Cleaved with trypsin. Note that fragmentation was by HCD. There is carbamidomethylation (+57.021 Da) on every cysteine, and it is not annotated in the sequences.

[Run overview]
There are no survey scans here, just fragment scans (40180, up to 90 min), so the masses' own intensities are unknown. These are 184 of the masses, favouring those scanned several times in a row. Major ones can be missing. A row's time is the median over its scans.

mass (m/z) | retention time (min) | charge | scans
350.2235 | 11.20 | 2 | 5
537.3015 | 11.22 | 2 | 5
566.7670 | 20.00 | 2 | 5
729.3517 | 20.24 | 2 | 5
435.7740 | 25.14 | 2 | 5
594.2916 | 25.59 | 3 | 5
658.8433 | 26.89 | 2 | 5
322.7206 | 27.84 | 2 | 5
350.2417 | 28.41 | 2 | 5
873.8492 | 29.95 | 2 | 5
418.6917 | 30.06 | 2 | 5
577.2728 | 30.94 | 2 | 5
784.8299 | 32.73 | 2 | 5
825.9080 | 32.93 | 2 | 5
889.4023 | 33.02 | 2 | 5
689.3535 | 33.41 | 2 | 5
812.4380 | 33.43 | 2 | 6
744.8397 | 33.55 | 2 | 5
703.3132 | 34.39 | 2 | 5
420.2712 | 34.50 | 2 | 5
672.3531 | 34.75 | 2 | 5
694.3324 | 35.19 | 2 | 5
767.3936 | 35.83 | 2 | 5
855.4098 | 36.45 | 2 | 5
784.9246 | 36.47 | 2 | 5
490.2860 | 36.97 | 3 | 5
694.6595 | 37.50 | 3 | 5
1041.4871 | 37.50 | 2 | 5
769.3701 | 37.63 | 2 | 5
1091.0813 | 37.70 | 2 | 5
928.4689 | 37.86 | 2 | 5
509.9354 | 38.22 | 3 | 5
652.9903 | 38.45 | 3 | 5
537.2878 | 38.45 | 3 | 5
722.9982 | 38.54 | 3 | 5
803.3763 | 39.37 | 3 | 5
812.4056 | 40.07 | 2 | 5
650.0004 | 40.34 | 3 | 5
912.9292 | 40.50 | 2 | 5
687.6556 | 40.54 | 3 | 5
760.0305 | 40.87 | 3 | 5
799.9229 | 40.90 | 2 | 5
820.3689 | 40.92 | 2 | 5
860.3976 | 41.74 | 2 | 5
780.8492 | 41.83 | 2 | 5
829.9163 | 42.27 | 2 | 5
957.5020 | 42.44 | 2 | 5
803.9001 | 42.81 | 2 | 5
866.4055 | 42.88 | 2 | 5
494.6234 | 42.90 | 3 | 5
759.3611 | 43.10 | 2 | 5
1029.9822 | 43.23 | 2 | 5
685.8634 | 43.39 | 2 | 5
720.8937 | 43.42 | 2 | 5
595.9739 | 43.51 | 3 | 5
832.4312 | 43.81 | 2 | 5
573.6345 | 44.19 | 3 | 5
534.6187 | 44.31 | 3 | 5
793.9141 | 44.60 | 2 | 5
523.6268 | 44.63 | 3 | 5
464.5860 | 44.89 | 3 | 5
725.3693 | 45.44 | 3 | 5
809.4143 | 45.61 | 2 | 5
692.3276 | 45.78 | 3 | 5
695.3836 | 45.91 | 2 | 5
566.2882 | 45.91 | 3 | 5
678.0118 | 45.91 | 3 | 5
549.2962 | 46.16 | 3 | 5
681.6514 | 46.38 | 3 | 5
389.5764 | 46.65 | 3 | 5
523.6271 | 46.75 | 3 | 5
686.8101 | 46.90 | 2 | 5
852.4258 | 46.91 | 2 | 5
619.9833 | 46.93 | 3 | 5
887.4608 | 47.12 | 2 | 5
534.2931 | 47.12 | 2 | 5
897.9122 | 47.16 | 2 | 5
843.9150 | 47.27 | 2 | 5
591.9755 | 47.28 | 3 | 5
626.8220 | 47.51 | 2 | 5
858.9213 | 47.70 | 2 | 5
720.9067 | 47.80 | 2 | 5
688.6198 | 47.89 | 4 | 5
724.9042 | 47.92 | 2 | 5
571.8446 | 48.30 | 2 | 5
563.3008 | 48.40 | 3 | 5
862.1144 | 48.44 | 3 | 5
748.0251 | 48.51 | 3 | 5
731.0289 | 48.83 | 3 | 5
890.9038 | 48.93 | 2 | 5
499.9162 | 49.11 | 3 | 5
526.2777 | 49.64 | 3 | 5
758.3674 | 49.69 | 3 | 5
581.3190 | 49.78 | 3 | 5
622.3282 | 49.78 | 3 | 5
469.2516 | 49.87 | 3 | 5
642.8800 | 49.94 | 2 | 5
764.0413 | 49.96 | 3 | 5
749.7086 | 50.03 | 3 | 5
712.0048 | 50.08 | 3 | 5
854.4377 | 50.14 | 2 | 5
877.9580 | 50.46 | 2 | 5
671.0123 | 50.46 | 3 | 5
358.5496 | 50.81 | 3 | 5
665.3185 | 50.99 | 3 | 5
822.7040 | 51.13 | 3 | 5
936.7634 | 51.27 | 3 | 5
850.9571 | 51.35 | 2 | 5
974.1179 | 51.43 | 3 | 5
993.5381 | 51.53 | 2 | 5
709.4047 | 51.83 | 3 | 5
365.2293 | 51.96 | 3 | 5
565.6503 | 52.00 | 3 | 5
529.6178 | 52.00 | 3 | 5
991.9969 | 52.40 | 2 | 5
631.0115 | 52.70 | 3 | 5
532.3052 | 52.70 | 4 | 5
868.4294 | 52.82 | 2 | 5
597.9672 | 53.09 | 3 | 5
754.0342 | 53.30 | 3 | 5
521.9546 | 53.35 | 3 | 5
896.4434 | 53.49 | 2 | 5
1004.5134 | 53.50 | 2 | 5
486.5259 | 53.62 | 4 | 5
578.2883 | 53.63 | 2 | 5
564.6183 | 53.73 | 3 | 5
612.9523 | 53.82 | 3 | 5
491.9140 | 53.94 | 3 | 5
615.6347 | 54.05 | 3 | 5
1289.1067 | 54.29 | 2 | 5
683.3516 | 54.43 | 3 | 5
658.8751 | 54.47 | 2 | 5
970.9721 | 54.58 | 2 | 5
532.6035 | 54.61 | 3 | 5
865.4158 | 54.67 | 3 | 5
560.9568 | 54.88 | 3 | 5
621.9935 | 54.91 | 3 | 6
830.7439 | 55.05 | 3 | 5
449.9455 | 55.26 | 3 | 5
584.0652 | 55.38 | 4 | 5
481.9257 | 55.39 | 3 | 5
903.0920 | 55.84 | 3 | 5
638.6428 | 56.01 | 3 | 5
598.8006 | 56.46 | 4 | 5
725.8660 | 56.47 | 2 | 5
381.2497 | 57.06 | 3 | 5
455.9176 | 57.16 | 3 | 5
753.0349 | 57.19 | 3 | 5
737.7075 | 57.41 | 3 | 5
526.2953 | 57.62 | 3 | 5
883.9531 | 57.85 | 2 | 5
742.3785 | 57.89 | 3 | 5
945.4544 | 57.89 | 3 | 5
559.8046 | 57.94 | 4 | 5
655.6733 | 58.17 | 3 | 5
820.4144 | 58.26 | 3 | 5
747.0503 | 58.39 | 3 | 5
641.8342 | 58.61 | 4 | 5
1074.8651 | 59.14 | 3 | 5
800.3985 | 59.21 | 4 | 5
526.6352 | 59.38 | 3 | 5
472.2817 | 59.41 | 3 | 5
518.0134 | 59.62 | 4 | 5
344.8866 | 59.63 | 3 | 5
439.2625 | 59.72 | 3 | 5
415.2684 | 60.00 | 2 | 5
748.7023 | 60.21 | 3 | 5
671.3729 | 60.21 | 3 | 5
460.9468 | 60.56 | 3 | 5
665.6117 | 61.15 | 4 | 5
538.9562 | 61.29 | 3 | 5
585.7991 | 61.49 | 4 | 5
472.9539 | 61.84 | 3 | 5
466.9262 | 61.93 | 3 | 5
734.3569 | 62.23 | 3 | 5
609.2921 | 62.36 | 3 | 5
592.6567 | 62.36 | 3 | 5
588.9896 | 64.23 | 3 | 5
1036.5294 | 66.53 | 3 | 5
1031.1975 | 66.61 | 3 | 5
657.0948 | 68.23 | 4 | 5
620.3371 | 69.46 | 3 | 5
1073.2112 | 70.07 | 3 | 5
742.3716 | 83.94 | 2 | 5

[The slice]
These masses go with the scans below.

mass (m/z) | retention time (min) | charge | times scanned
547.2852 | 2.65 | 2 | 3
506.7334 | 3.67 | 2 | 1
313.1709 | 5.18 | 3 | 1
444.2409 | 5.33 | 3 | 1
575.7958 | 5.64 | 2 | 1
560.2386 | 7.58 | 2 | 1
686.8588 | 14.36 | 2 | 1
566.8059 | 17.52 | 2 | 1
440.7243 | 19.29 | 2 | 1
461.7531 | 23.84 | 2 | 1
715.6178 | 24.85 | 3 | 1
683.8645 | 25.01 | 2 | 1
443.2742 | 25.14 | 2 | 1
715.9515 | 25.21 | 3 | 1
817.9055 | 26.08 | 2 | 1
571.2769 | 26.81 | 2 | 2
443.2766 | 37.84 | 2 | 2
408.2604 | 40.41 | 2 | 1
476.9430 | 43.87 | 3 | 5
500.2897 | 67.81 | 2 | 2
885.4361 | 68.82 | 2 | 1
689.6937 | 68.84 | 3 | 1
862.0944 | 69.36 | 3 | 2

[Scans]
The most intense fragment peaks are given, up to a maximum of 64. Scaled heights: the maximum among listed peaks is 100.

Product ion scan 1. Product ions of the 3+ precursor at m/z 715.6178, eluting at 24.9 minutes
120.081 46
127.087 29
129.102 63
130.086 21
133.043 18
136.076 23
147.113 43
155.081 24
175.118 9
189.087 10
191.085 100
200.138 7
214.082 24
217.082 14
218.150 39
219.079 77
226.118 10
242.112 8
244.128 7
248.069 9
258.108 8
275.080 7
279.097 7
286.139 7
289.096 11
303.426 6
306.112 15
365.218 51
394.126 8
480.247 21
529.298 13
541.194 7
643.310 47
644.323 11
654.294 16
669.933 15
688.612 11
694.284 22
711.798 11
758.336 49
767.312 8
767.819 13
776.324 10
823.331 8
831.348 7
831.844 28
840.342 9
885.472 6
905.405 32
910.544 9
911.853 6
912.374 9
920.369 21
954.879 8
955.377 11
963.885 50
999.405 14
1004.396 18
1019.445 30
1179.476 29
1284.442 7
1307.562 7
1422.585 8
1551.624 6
Fragment annotation: y1 147.113; y2 218.150; y3 365.218; y4 480.247; y5 643.310; y6 758.336; y7 905.405; y8 1019.445; y9 1179.476; y10 1307.562; y10++ 654.294; y11 1422.585; y11++ 711.798; y12 1551.624; y12++ 776.324; y13++ 840.342; y14++ 920.369; y15++ 963.885; y16++ 999.405; b2 219.079; b3 306.112; y1-H2O 129.102; y1-NH3 130.086; y2-H2O 200.138; y12-H2O++ 767.312; y12-NH3++ 767.819; y13-H2O++ 831.348; y13-NH3++ 831.844; y14-NH3++ 911.853; y15-H2O++ 954.879; y15-NH3++ 955.377; b2-CH4SO 155.081; b3-CH4SO 242.112; a2 191.085; prec-CH4SO+++ 694.284; int(DK) 244.128; int(SC) 248.069; int(QE) 258.108; int(CN) 275.080; int(DY) 279.097; int(CQ) 289.096; int(DYD) 394.126; int(FDYD) 541.194; F immonium 120.081; C(cam) immonium 133.043; Y immonium 136.076
Proposed peptide: M(+15.99)ASCQEDKCNFDYDFAK, almost certain, 99%

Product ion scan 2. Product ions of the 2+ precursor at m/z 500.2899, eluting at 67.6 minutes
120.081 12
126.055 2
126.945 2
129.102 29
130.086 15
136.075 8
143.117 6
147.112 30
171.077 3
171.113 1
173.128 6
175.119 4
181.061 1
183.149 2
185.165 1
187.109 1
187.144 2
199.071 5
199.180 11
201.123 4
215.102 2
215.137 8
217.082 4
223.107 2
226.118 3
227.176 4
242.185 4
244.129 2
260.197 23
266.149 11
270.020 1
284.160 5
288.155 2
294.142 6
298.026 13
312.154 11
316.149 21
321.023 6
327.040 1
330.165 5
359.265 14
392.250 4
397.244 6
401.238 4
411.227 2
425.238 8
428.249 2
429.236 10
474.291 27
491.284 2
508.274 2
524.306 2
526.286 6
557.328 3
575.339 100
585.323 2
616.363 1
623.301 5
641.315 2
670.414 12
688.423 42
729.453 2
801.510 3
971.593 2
Fragment annotation: y1 147.112; y2 260.197; y3 359.265; y4 474.291; y5 575.339; y6 688.423; y7 801.510; b2 199.071; b3 312.154; b4 425.238; b5 526.286; b6 641.315; y1-H2O 129.102; y1-NH3 130.086; y2-H2O 242.185; y5-H2O 557.328; y6-H2O 670.414; y7-H2O++ 392.250; b2-H2O 181.061; b3-H2O 294.142; b5-H2O 508.274; b6-H2O 623.301; a2 171.077; a3 284.160; a4 397.244; prec-H2O++ 491.284; int(SL-CO) 173.128; int(DV-CO) 187.109; int(LT-CO) 187.144; int(LL-CO) 199.180; int(SL) 201.123; int(DV) 215.102; int(LT) 215.137; int(TD) 217.082; int(LL) 227.176; int(TDV) 316.149; int(LTD) 330.165; int(LTDV) 429.236
Proposed peptide: (-17.03)-QSLLTDVLK, almost certain, 99%

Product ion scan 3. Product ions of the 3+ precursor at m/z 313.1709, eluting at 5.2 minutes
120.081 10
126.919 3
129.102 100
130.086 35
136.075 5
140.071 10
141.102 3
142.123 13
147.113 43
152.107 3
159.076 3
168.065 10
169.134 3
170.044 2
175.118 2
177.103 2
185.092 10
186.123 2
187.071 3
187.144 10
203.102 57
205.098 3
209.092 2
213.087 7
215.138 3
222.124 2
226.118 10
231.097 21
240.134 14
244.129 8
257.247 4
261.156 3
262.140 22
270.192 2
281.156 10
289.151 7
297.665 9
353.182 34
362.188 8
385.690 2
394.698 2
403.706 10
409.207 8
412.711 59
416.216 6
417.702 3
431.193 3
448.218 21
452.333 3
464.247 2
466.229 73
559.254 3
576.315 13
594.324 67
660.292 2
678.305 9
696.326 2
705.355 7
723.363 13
Fragment annotation: y1 147.113; y2 262.140; y3 409.207; y4 466.229; y5 594.324; y5++ 297.665; y6 723.363; y6++ 362.188; y7++ 412.711; b2 215.138; y1-H2O 129.102; y1-NH3 130.086; y2-H2O 244.129; y4-H2O 448.218; y5-H2O 576.315; y5-NH3++ 289.151; y6-H2O 705.355; y6-H2O++ 353.182; y7-H2O++ 403.706; a2 187.144; int(GF-CO) 177.103; int(KG) 186.123; int(TE-CO) 203.102; int(GF) 205.098; int(TE-H2O) 213.087; int(TE) 231.097; int(TEKG) 416.216; F immonium 120.081
Proposed peptide: LTEKGFDK, almost certain, 99%

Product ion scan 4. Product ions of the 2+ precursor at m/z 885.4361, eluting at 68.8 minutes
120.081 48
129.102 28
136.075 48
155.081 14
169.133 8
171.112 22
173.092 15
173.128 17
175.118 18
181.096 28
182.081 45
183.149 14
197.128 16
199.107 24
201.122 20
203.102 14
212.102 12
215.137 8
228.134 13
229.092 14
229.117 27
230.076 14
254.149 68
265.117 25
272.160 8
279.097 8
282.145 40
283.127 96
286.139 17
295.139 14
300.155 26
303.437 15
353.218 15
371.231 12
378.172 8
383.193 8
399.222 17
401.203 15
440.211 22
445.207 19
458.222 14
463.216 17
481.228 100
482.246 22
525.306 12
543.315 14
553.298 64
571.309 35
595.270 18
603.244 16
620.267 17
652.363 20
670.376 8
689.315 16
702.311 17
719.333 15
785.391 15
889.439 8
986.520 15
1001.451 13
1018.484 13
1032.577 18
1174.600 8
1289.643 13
Fragment annotation: y1 182.081; y2 283.127; y4 481.228; y5 595.270; b2 173.092; b3 272.160; b4 401.203; b5 458.222; b6 571.309; b7 670.376; b8 785.391; b12 1289.643; y2-H2O 265.117; y4-H2O 463.216; b2-H2O 155.081; b3-H2O 254.149; b4-H2O 383.193; b5-H2O 440.211; b6-H2O 553.298; b7-H2O 652.363; a6 543.315; int(GL) 171.112; int(TV-CO) 173.128; int(PT-H2O) 181.096; int(PT) 199.107; int(TV) 201.122; int(TT) 203.102; int(NP) 212.102; int(LN) 228.134; int(NN) 229.092; int(VE) 229.117; int(DY) 279.097; int(EGL-H2O) 282.145; int(VEG) 286.139; int(EGL) 300.155; int(VEGL) 399.222; Y immonium 136.075
Proposed peptide: ATVEGLVDYLNNPTTY, almost certain, 99%

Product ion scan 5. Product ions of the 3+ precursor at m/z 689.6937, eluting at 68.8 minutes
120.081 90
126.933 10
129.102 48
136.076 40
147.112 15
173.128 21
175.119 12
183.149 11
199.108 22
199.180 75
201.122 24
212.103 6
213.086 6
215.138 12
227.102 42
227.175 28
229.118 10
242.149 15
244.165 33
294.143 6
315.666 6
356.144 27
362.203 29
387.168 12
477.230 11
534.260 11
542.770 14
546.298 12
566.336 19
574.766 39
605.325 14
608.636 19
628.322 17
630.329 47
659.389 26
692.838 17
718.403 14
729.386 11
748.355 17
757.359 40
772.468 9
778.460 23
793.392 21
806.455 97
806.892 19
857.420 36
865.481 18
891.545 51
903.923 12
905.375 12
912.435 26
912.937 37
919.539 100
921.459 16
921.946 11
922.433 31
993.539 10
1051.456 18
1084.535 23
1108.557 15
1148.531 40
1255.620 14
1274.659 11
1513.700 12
Fragment annotation: y1 147.112; y2 244.165; y6 630.329; y6++ 315.666; y7 793.392; y8 922.433; y9 1051.456; y10 1148.531; y10++ 574.766; b4 546.298; b5 659.389; b6 806.455; b7 919.539; b10 1274.659; y1-H2O 129.102; y10-CH4SO 1084.535; y10-CH4SO++ 542.770; a6 778.460; a7 891.545; int(PEE) 356.144; int(PM(+15.99)AA) 387.168; F immonium 120.081; Y immonium 136.076
Proposed peptide: FRLELFLPEEYPM(+15.99)AAPK, almost certain, 99%

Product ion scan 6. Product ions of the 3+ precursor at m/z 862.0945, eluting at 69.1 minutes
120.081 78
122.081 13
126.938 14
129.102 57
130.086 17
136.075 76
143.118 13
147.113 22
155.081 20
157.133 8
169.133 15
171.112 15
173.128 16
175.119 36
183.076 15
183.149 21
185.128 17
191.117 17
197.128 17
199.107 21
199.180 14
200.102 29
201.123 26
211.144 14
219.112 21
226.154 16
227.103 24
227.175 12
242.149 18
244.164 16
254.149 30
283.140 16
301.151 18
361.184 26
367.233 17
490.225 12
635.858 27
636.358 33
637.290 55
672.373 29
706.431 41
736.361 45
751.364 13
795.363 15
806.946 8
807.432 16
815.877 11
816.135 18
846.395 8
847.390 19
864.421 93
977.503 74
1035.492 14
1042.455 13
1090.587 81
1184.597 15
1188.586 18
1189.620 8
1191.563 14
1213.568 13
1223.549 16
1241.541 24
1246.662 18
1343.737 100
Fragment annotation: y1 175.119; y3 361.184; y4 490.225; y5 637.290; y6 736.361; y7 864.421; y8 977.503; y9 1090.587; y11 1246.662; y12 1343.737; y12++ 672.373; b2 200.102; b3 301.151; b11 1241.541; y7-NH3 847.390; b2-NH3 183.076; b3-H2O 283.140; b7-H2O 795.363; int(PG) 155.081; int(LI-CO) 199.180; int(LI) 227.175; int(IQ) 242.149; int(PGV) 254.149; int(PGVL) 367.233; F immonium 120.081; Y immonium 136.075
Proposed peptide: AQTFTTYADNQPGVLIQVFEGER, almost certain, 99%

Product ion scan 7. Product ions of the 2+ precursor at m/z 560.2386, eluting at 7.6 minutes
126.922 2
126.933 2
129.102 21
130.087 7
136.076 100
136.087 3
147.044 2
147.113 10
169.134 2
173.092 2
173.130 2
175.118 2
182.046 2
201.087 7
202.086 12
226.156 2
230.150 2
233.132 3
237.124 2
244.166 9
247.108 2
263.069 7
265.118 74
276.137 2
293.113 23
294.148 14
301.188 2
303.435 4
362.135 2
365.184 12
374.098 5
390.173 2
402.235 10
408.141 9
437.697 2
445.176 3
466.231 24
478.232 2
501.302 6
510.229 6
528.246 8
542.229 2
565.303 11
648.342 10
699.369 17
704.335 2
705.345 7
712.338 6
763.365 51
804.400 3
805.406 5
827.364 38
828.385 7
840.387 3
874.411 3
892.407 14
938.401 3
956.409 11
Fragment annotation: y1 147.113; y2 294.148; y3 365.184; y4 466.231; y5 565.303; y6 712.338; y7 827.364; y8 956.409; b2 293.113; b3 408.141; y1-H2O 129.102; y1-NH3 130.087; y2-CH4SO 230.150; y2-H2O 276.137; y3-CH4SO 301.188; y4-CH4SO 402.235; y5-CH4SO 501.302; y6-CH4SO 648.342; y7-CH4SO 763.365; y8-CH4SO 892.407; y8-H2O 938.401; a2 265.118; int(TA) 173.092; int(DM(+15.99)) 263.069; Y immonium 136.076
Proposed peptide: YEDM(+15.99)VTAM(+15.99)K, almost certain, 99%

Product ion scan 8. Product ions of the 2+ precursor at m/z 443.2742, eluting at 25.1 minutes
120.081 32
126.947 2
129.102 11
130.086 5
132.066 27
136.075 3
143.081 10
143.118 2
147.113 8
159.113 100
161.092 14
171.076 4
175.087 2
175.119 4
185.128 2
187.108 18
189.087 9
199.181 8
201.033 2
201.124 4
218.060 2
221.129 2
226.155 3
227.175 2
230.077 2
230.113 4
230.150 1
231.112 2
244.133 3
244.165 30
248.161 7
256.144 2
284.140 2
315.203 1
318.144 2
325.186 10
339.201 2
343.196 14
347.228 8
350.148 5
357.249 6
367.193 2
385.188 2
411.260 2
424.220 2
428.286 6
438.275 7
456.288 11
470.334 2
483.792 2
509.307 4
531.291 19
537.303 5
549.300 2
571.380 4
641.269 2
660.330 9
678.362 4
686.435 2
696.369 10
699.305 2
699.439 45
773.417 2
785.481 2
Fragment annotation: y1 147.113; y2 244.165; y3 357.249; y4 470.334; y5 571.380; y7 699.439; b2 187.108; y1-H2O 129.102; y1-NH3 130.086; y2-H2O 226.155; a2 159.113; int(IL-CO) 199.181; int(IL) 227.175; int(GAT) 230.113; int(GATI) 343.196
Proposed peptide: SVGATILPK, almost certain, 98%

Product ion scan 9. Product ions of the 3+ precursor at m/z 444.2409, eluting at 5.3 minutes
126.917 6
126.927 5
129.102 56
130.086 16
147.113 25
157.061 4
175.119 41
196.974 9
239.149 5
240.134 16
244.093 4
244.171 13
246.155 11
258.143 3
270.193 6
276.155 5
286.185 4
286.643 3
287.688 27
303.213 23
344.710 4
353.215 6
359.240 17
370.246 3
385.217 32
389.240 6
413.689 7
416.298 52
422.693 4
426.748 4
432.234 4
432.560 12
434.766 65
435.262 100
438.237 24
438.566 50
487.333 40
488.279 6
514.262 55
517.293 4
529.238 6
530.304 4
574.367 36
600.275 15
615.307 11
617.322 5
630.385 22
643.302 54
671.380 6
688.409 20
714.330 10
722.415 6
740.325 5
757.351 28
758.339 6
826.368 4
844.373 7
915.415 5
Fragment annotation: y1 147.113; y3 416.298; y4 487.333; y4++ 244.171; y5 574.367; y5++ 287.688; y8++ 438.237; b2 270.193; b3 385.217; b7 757.351; b8 844.373; b8++ 422.693; b9 915.415; y1-H2O 129.102; y1-NH3 130.086; b7-NH3 740.325; b8-H2O 826.368; b8-H2O++ 413.689; prec-NH3+++ 438.566; int(DAG) 244.093
Proposed peptide: RLDAGDESARLK, highly likely, 85% or RLDAGDESALRK, less likely, 10%

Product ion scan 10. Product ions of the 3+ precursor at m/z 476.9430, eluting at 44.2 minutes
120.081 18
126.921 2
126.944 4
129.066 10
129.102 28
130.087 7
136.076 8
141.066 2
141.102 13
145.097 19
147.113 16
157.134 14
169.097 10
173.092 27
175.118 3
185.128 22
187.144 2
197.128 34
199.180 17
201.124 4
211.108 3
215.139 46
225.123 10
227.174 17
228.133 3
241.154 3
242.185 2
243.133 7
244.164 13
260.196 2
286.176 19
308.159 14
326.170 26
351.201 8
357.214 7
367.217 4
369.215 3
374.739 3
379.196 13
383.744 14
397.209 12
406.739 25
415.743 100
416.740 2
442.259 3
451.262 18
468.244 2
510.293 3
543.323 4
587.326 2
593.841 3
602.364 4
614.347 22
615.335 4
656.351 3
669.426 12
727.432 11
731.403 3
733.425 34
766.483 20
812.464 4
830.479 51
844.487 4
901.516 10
Fragment annotation: y1 147.113; y2 260.196; y6 733.425; y6++ 367.217; y7 830.479; y7++ 415.743; y8 901.516; y8++ 451.262; y10++ 543.323; y11++ 593.841; b2 243.133; y1-H2O 129.102; y1-NH3 130.087; y2-H2O 242.185; y6-CH4SO 669.426; y7-CH4SO 766.483; y7-H2O 812.464; y7-CH4SO++ 383.744; y7-H2O++ 406.739; y8-H2O++ 442.259; b2-H2O 225.123; b3-H2O 326.170; b4-H2O 397.209; b5-H2O 510.293; a2 215.139; int(AP-CO) 141.102; int(TA-CO) 145.097; int(AL-CO) 157.134; int(AP) 169.097; int(TA) 173.092; int(AL) 185.128; int(ITA) 286.176; int(TALA) 357.214
Proposed peptide: EITALAPPTM(+15.99)KIK, almost certain, 99%

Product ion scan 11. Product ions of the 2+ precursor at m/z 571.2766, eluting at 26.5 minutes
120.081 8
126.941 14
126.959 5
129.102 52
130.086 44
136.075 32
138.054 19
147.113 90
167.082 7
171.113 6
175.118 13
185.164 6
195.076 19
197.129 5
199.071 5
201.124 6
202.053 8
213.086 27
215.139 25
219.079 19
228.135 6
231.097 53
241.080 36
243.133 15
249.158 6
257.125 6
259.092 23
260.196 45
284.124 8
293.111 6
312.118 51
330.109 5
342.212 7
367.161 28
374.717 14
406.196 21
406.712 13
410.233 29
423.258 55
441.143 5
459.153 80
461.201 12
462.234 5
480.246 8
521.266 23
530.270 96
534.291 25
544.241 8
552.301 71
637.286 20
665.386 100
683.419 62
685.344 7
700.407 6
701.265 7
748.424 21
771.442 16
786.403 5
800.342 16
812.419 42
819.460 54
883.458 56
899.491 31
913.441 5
Fragment annotation: y1 147.113; y2 260.196; y3 423.258; y4 552.301; y5 665.386; y6 812.419; y6++ 406.712; y7 883.458; b2 259.092; y1-H2O 129.102; y1-NH3 130.086; y4-H2O 534.291; y6-CH4SO 748.424; y6-CH4SO++ 374.717; y7-CH4SO 819.460; b2-H2O 241.080; b3-H2O 312.118; b4-H2O 459.153; a2 231.097; int(IE-CO) 215.139; int(AM(+15.99)) 219.079; int(IE) 243.133; int(EY) 293.111; int(IEY) 406.196; Y immonium 136.075
Proposed peptide: EEAM(+15.99)IEYLK, almost certain, 99%

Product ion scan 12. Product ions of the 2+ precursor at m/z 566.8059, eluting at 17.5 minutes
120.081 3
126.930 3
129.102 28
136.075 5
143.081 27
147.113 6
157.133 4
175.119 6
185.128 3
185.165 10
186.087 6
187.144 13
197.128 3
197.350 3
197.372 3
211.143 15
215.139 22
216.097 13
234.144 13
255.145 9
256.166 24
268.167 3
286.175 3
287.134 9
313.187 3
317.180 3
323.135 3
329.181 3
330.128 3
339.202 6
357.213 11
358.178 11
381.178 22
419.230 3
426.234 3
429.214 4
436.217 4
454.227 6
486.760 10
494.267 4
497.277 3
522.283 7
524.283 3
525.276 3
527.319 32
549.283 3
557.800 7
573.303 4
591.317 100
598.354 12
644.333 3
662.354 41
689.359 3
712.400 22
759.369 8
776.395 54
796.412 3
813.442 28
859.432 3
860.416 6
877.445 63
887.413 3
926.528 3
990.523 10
Fragment annotation: y1 147.113; y2 234.144; y3 381.178; y4 494.267; y5 591.317; y6 662.354; y7 776.395; y8 877.445; y9 990.523; b2 143.081; b3 256.166; b4 357.213; y1-H2O 129.102; y3-CH4SO 317.180; y5-CH4SO 527.319; y5-H2O 573.303; y6-CH4SO 598.354; y7-CH4SO 712.400; y7-NH3 759.369; y8-CH4SO 813.442; y8-H2O 859.432; y8-NH3 860.416; y9-CH4SO 926.528; y9-H2O++ 486.760; y10-H2O++ 522.283; b4-H2O 339.202; b5-NH3 454.227; b6-H2O 524.283; prec-H2O++ 557.800; int(AL-CO) 157.133; int(AL) 185.128; int(NA) 186.087; int(LT-CO) 187.144; int(LT-H2O) 197.128; int(PI) 211.143; int(LT) 215.139; int(TN) 216.097; int(ALT-H2O) 268.167; int(ALT) 286.175; int(TNA) 287.134; int(LTN) 329.181; int(PIM(+15.99)) 358.178; int(APIM(+15.99)) 429.214
Proposed peptide: AALTNAPIM(+15.99)SK, almost certain, 99%

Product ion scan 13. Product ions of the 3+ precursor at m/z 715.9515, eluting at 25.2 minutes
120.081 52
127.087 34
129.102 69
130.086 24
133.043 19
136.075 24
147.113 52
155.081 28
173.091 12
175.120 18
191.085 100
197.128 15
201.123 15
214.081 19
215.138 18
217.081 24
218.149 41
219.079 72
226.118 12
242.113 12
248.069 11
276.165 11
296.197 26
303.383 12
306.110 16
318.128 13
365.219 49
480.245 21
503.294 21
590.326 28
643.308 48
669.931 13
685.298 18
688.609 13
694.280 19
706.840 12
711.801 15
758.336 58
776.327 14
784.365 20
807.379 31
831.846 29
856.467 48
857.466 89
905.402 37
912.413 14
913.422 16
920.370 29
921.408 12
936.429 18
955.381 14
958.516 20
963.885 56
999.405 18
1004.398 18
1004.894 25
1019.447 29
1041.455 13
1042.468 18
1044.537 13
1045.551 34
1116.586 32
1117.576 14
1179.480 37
Fragment annotation: y1 147.113; y2 218.149; y3 365.219; y4 480.245; y5 643.308; y6 758.336; y7 905.402; y8 1019.447; y9 1179.480; y11++ 711.801; y12++ 776.327; y14++ 920.370; y15++ 963.885; y16++ 999.405; b2 219.079; b3 306.110; y1-H2O 129.102; y1-NH3 130.086; y2-NH3 201.123; y13-NH3++ 831.846; y15-NH3++ 955.381; b2-CH4SO 155.081; b3-CH4SO 242.113; a2 191.085; prec-CH4SO+++ 694.280; int(SC) 248.069; F immonium 120.081; C(cam) immonium 133.043; Y immonium 136.075
Proposed peptide: M(+15.99)ASCQEDKCNFDYDFAK as its M+1 isotope, almost certain, 99%

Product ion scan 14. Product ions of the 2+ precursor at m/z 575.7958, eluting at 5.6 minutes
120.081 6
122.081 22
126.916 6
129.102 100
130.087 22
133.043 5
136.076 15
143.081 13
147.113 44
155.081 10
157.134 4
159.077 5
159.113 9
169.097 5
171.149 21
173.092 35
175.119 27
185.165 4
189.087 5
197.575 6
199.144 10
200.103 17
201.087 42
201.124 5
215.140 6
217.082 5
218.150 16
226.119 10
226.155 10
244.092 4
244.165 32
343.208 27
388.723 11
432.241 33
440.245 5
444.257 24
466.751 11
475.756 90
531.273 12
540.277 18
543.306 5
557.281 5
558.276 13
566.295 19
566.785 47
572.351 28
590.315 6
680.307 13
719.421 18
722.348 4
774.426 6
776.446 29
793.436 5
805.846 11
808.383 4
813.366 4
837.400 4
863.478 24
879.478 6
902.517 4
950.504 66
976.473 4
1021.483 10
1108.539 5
Fragment annotation: y1 175.119; y3 343.208; y4 444.257; y5 572.351; y6 719.421; y7 776.446; y7++ 388.723; y8 863.478; y8++ 432.241; y9 950.504; y9++ 475.756; y10++ 540.277; b2 201.087; b8 808.383; b10 976.473; y9-H2O++ 466.751; y10-H2O++ 531.273; a2 173.092; prec-H2O++ 566.785; int(PA) 169.097; int(ES-CO) 189.087; int(ES) 217.082; F immonium 120.081
Proposed peptide: AESSGFKTPAR, almost certain, 99%

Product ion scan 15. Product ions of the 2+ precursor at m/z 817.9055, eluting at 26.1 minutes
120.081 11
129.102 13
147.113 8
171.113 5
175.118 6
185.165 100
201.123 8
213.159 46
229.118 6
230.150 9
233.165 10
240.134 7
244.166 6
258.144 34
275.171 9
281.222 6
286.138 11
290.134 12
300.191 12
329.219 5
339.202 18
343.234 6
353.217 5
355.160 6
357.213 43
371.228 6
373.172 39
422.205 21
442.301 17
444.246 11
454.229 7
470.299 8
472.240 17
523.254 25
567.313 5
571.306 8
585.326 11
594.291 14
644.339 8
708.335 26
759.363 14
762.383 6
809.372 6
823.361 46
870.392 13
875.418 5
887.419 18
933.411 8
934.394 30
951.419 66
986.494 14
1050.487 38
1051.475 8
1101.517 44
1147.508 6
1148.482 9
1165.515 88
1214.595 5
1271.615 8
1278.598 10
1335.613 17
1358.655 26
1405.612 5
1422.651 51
Fragment annotation: y1 147.113; y2 275.171; y3 422.205; y4 523.254; y5 594.291; y6 708.335; y7 823.361; y8 951.419; y9 1050.487; y10 1165.515; y11 1278.598; y12 1335.613; y13 1422.651; b2 213.159; b3 300.191; b4 357.213; b5 470.299; b6 585.326; y1-H2O 129.102; y2-NH3 258.144; y6-CH4SO 644.339; y8-CH4SO 887.419; y8-H2O 933.411; y8-NH3 934.394; y9-CH4SO 986.494; y10-CH4SO 1101.517; y10-H2O 1147.508; y10-NH3 1148.482; y11-CH4SO 1214.595; y12-CH4SO 1271.615; y13-CH4SO 1358.655; y13-NH3 1405.612; y14-H2O++ 759.363; b4-H2O 339.202; b6-H2O 567.313; a2 185.165; a4 329.219; a5 442.301; int(GI) 171.113; int(IS) 201.123; int(ID) 229.118; int(GID) 286.138; int(ISGI) 371.228; int(SGID) 373.172
Proposed peptide: VISGIDVQDNATM(+15.99)QK, almost certain, 99%

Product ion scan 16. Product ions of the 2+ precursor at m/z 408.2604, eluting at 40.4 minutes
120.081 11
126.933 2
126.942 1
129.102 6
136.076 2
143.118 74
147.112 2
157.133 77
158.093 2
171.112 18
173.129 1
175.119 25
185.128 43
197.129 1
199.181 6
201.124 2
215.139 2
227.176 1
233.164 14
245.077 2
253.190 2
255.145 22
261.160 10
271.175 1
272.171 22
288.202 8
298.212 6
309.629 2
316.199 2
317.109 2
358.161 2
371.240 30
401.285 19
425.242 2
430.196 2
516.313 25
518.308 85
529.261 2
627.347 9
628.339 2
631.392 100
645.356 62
Fragment annotation: y1 175.119; y2 272.171; y3 371.240; y4 518.308; y5 631.392; y5++ 316.199; b2 185.128; b3 298.212; y1-NH3 158.093; y2-NH3 255.145; a2 157.133; int(VP) 197.129; int(LL-CO) 199.181; int(LL) 227.176; int(LF-CO) 233.164; int(LF) 261.160; F immonium 120.081
Proposed peptide: ALLFVPR, more likely than not, 80% or anything else, less likely, 20%

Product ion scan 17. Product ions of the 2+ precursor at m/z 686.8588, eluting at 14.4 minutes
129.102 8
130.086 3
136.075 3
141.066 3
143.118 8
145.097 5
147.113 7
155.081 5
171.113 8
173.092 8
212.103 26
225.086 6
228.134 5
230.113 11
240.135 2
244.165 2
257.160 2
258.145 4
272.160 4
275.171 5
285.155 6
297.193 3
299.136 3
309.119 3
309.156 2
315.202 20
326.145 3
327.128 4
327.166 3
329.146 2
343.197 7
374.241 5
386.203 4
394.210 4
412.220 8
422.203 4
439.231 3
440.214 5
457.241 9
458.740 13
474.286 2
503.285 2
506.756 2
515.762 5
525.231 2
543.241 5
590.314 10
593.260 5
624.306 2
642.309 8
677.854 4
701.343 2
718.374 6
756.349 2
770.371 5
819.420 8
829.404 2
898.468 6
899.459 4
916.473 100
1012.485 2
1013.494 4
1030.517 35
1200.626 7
Fragment annotation: y1 147.113; y2 275.171; y3 374.241; y4 503.285; y5 590.314; y6 718.374; y7 819.420; y8 916.473; y8++ 458.740; y9 1030.517; y9++ 515.762; y11 1200.626; b2 173.092; b3 230.113; b4 343.197; b5 457.241; y1-H2O 129.102; y1-NH3 130.086; y2-H2O 257.160; y2-NH3 258.145; y6-NH3 701.343; y8-H2O 898.468; y9-NH3 1013.494; y9-H2O++ 506.756; b2-H2O 155.081; b3-H2O 212.103; b5-H2O 439.231; b5-NH3 440.214; a2 145.097; a4 315.202; prec-H2O++ 677.854; int(GL-CO) 143.118; int(GL) 171.113; int(LN) 228.134; int(TGL) 272.160; int(GLN) 285.155; int(PTQ-H2O) 309.156; int(PTQ) 327.166; int(TGLN) 386.203; int(PTQSE) 543.241; int(PTQSEV) 642.309
Proposed peptide: ATGLNPTQSEVQK, almost certain, 99%

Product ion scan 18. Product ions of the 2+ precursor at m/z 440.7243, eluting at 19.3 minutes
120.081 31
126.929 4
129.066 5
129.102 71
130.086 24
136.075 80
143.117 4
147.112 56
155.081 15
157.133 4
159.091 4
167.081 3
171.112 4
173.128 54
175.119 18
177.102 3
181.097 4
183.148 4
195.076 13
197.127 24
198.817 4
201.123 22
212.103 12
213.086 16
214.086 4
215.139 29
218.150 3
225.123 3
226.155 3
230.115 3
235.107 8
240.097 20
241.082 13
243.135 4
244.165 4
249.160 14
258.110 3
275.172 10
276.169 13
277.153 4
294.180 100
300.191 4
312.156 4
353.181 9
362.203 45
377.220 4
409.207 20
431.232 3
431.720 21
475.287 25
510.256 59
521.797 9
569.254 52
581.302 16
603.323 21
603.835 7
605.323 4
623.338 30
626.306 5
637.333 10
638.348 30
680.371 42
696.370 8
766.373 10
Fragment annotation: y1 147.112; y2 294.180; y3 409.207; y4 510.256; y5 623.338; b2 258.110; y1-H2O 129.102; y1-NH3 130.086; y2-H2O 276.169; y2-NH3 277.153; y5-H2O 605.323; b2-H2O 240.097; b2-NH3 241.082; b3-H2O 353.181; b5-H2O 569.254; a2 230.115; prec-H2O++ 431.720; F immonium 120.081
Proposed peptide: QELTDFK, almost certain, 99%

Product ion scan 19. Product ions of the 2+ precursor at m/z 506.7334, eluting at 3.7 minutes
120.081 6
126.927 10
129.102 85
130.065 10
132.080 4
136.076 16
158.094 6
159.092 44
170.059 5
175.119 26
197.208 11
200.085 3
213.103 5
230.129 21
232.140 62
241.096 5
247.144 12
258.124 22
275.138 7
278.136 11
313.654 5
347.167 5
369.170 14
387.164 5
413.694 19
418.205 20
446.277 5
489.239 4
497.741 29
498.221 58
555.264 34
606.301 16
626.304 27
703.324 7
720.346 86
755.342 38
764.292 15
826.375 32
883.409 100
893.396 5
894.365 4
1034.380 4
Fragment annotation: y1 175.119; y2 232.140; y3 347.167; y4 418.205; y5 555.264; y5++ 278.136; y6 626.304; y6++ 313.654; y7 755.342; y8 826.375; y8++ 413.694; b2 258.124; b3 387.164; y1-NH3 158.094; y7-H2O++ 369.170; a2 230.129; prec-NH3++ 498.221; W immonium 159.092
Proposed peptide: WAEAHADGR, almost certain, 99%

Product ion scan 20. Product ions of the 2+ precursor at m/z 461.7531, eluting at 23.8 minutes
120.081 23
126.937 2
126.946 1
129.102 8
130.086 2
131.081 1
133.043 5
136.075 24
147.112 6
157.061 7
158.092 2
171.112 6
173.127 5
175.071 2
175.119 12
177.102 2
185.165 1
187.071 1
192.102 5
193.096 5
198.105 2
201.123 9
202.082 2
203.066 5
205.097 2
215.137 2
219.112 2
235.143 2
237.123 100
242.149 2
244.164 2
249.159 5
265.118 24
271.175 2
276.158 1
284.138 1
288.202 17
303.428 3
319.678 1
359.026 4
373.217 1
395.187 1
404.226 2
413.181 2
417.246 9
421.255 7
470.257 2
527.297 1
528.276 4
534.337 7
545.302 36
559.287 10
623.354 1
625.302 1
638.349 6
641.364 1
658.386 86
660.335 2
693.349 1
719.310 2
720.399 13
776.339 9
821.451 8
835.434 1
Fragment annotation: y1 175.119; y2 288.202; y3 417.246; y4 545.302; y5 658.386; y6 821.451; b2 265.118; y1-NH3 158.092; y2-NH3 271.175; y4-H2O 527.297; y4-NH3 528.276; y5-NH3 641.364; a2 237.123; int(LQ) 242.149; Y immonium 136.075
Proposed peptide: TYLQELR, almost certain, 99%

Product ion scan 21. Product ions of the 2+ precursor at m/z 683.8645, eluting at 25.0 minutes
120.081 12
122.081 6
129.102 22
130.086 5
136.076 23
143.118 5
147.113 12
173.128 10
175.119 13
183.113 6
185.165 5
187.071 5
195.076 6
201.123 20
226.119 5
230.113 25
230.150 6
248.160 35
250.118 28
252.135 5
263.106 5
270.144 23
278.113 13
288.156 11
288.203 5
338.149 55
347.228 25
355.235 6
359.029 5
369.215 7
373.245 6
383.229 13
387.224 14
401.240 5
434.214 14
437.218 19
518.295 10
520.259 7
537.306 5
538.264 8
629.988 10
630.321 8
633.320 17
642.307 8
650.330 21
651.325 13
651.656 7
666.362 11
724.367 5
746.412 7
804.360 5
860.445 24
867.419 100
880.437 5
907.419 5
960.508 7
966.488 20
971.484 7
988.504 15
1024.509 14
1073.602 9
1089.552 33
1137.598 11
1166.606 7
Fragment annotation: y1 147.113; y6 642.307; y8 867.419; y8++ 434.214; y9 966.488; y11 1166.606; b2 201.123; b3 288.156; b4 401.240; y1-H2O 129.102; y1-NH3 130.086; b2-H2O 183.113; b3-H2O 270.144; b4-H2O 383.229; a2 173.128; a4 373.245; int(SSIV) 387.224; Y immonium 136.076
Proposed peptide: ISSIVPQSSSAYK, almost certain, 99%

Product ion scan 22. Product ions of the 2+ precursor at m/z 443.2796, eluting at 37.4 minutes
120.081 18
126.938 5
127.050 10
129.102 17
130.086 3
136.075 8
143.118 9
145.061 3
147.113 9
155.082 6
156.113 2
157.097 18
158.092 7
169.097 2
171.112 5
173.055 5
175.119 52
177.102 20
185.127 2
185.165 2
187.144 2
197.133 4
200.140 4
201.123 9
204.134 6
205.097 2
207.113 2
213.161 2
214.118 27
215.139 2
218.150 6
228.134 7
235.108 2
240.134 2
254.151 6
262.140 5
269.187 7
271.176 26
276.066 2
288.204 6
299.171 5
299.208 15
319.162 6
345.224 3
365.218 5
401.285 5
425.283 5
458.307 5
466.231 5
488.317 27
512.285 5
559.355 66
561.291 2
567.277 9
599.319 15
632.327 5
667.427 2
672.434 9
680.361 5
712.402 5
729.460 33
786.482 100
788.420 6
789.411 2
Fragment annotation: y1 175.119; y2 288.204; y3 401.285; y4 488.317; y5 559.355; y6 672.434; y7 729.460; y8 786.482; b2 157.097; b3 214.118; y1-NH3 158.092; y2-NH3 271.176; a2 129.102; int(GL-CO) 143.118; int(GL) 171.112; int(LA) 185.127; int(SL) 201.123; int(GGL) 228.134; int(GGLA) 299.171
Proposed peptide: VGGLASLIR, almost certain, 99%

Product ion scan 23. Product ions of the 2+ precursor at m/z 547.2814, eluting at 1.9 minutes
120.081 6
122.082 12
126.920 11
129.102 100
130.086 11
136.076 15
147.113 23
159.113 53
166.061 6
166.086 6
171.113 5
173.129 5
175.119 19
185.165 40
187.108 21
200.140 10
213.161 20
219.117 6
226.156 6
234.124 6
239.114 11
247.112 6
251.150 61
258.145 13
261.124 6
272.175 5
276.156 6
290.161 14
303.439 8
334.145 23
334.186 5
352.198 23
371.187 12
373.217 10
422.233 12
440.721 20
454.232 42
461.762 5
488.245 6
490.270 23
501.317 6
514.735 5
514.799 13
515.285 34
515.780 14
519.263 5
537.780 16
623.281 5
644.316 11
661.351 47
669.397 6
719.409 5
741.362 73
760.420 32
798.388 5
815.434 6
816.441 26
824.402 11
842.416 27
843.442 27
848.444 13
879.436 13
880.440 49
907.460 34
Fragment annotation: nothing assigned
Proposed peptide: unknown

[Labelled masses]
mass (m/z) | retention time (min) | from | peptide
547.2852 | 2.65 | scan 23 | no label
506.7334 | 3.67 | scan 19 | WAEAHADGR
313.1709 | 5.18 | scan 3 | LTEKGFDK
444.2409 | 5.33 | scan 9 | RLDAGDESARLK
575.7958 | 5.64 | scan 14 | AESSGFKTPAR
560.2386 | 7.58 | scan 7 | YEDM(+15.99)VTAM(+15.99)K
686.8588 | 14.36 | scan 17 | ATGLNPTQSEVQK
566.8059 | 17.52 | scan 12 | AALTNAPIM(+15.99)SK
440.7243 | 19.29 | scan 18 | QELTDFK
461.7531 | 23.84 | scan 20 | TYLQELR
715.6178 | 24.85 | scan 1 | M(+15.99)ASCQEDKCNFDYDFAK
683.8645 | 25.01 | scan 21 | ISSIVPQSSSAYK
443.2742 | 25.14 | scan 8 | SVGATILPK
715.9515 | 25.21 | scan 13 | M(+15.99)ASCQEDKCNFDYDFAK as its M+1 isotope
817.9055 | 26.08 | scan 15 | VISGIDVQDNATM(+15.99)QK
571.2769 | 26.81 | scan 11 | EEAM(+15.99)IEYLK
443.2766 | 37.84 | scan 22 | VGGLASLIR
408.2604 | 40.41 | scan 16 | ALLFVPR (uncertain)
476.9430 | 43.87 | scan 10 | EITALAPPTM(+15.99)KIK
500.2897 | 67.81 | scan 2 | (-17.03)-QSLLTDVLK
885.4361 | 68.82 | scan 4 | ATVEGLVDYLNNPTTY
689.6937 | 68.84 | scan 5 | FRLELFLPEEYPM(+15.99)AAPK
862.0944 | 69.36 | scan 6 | AQTFTTYADNQPGVLIQVFEGER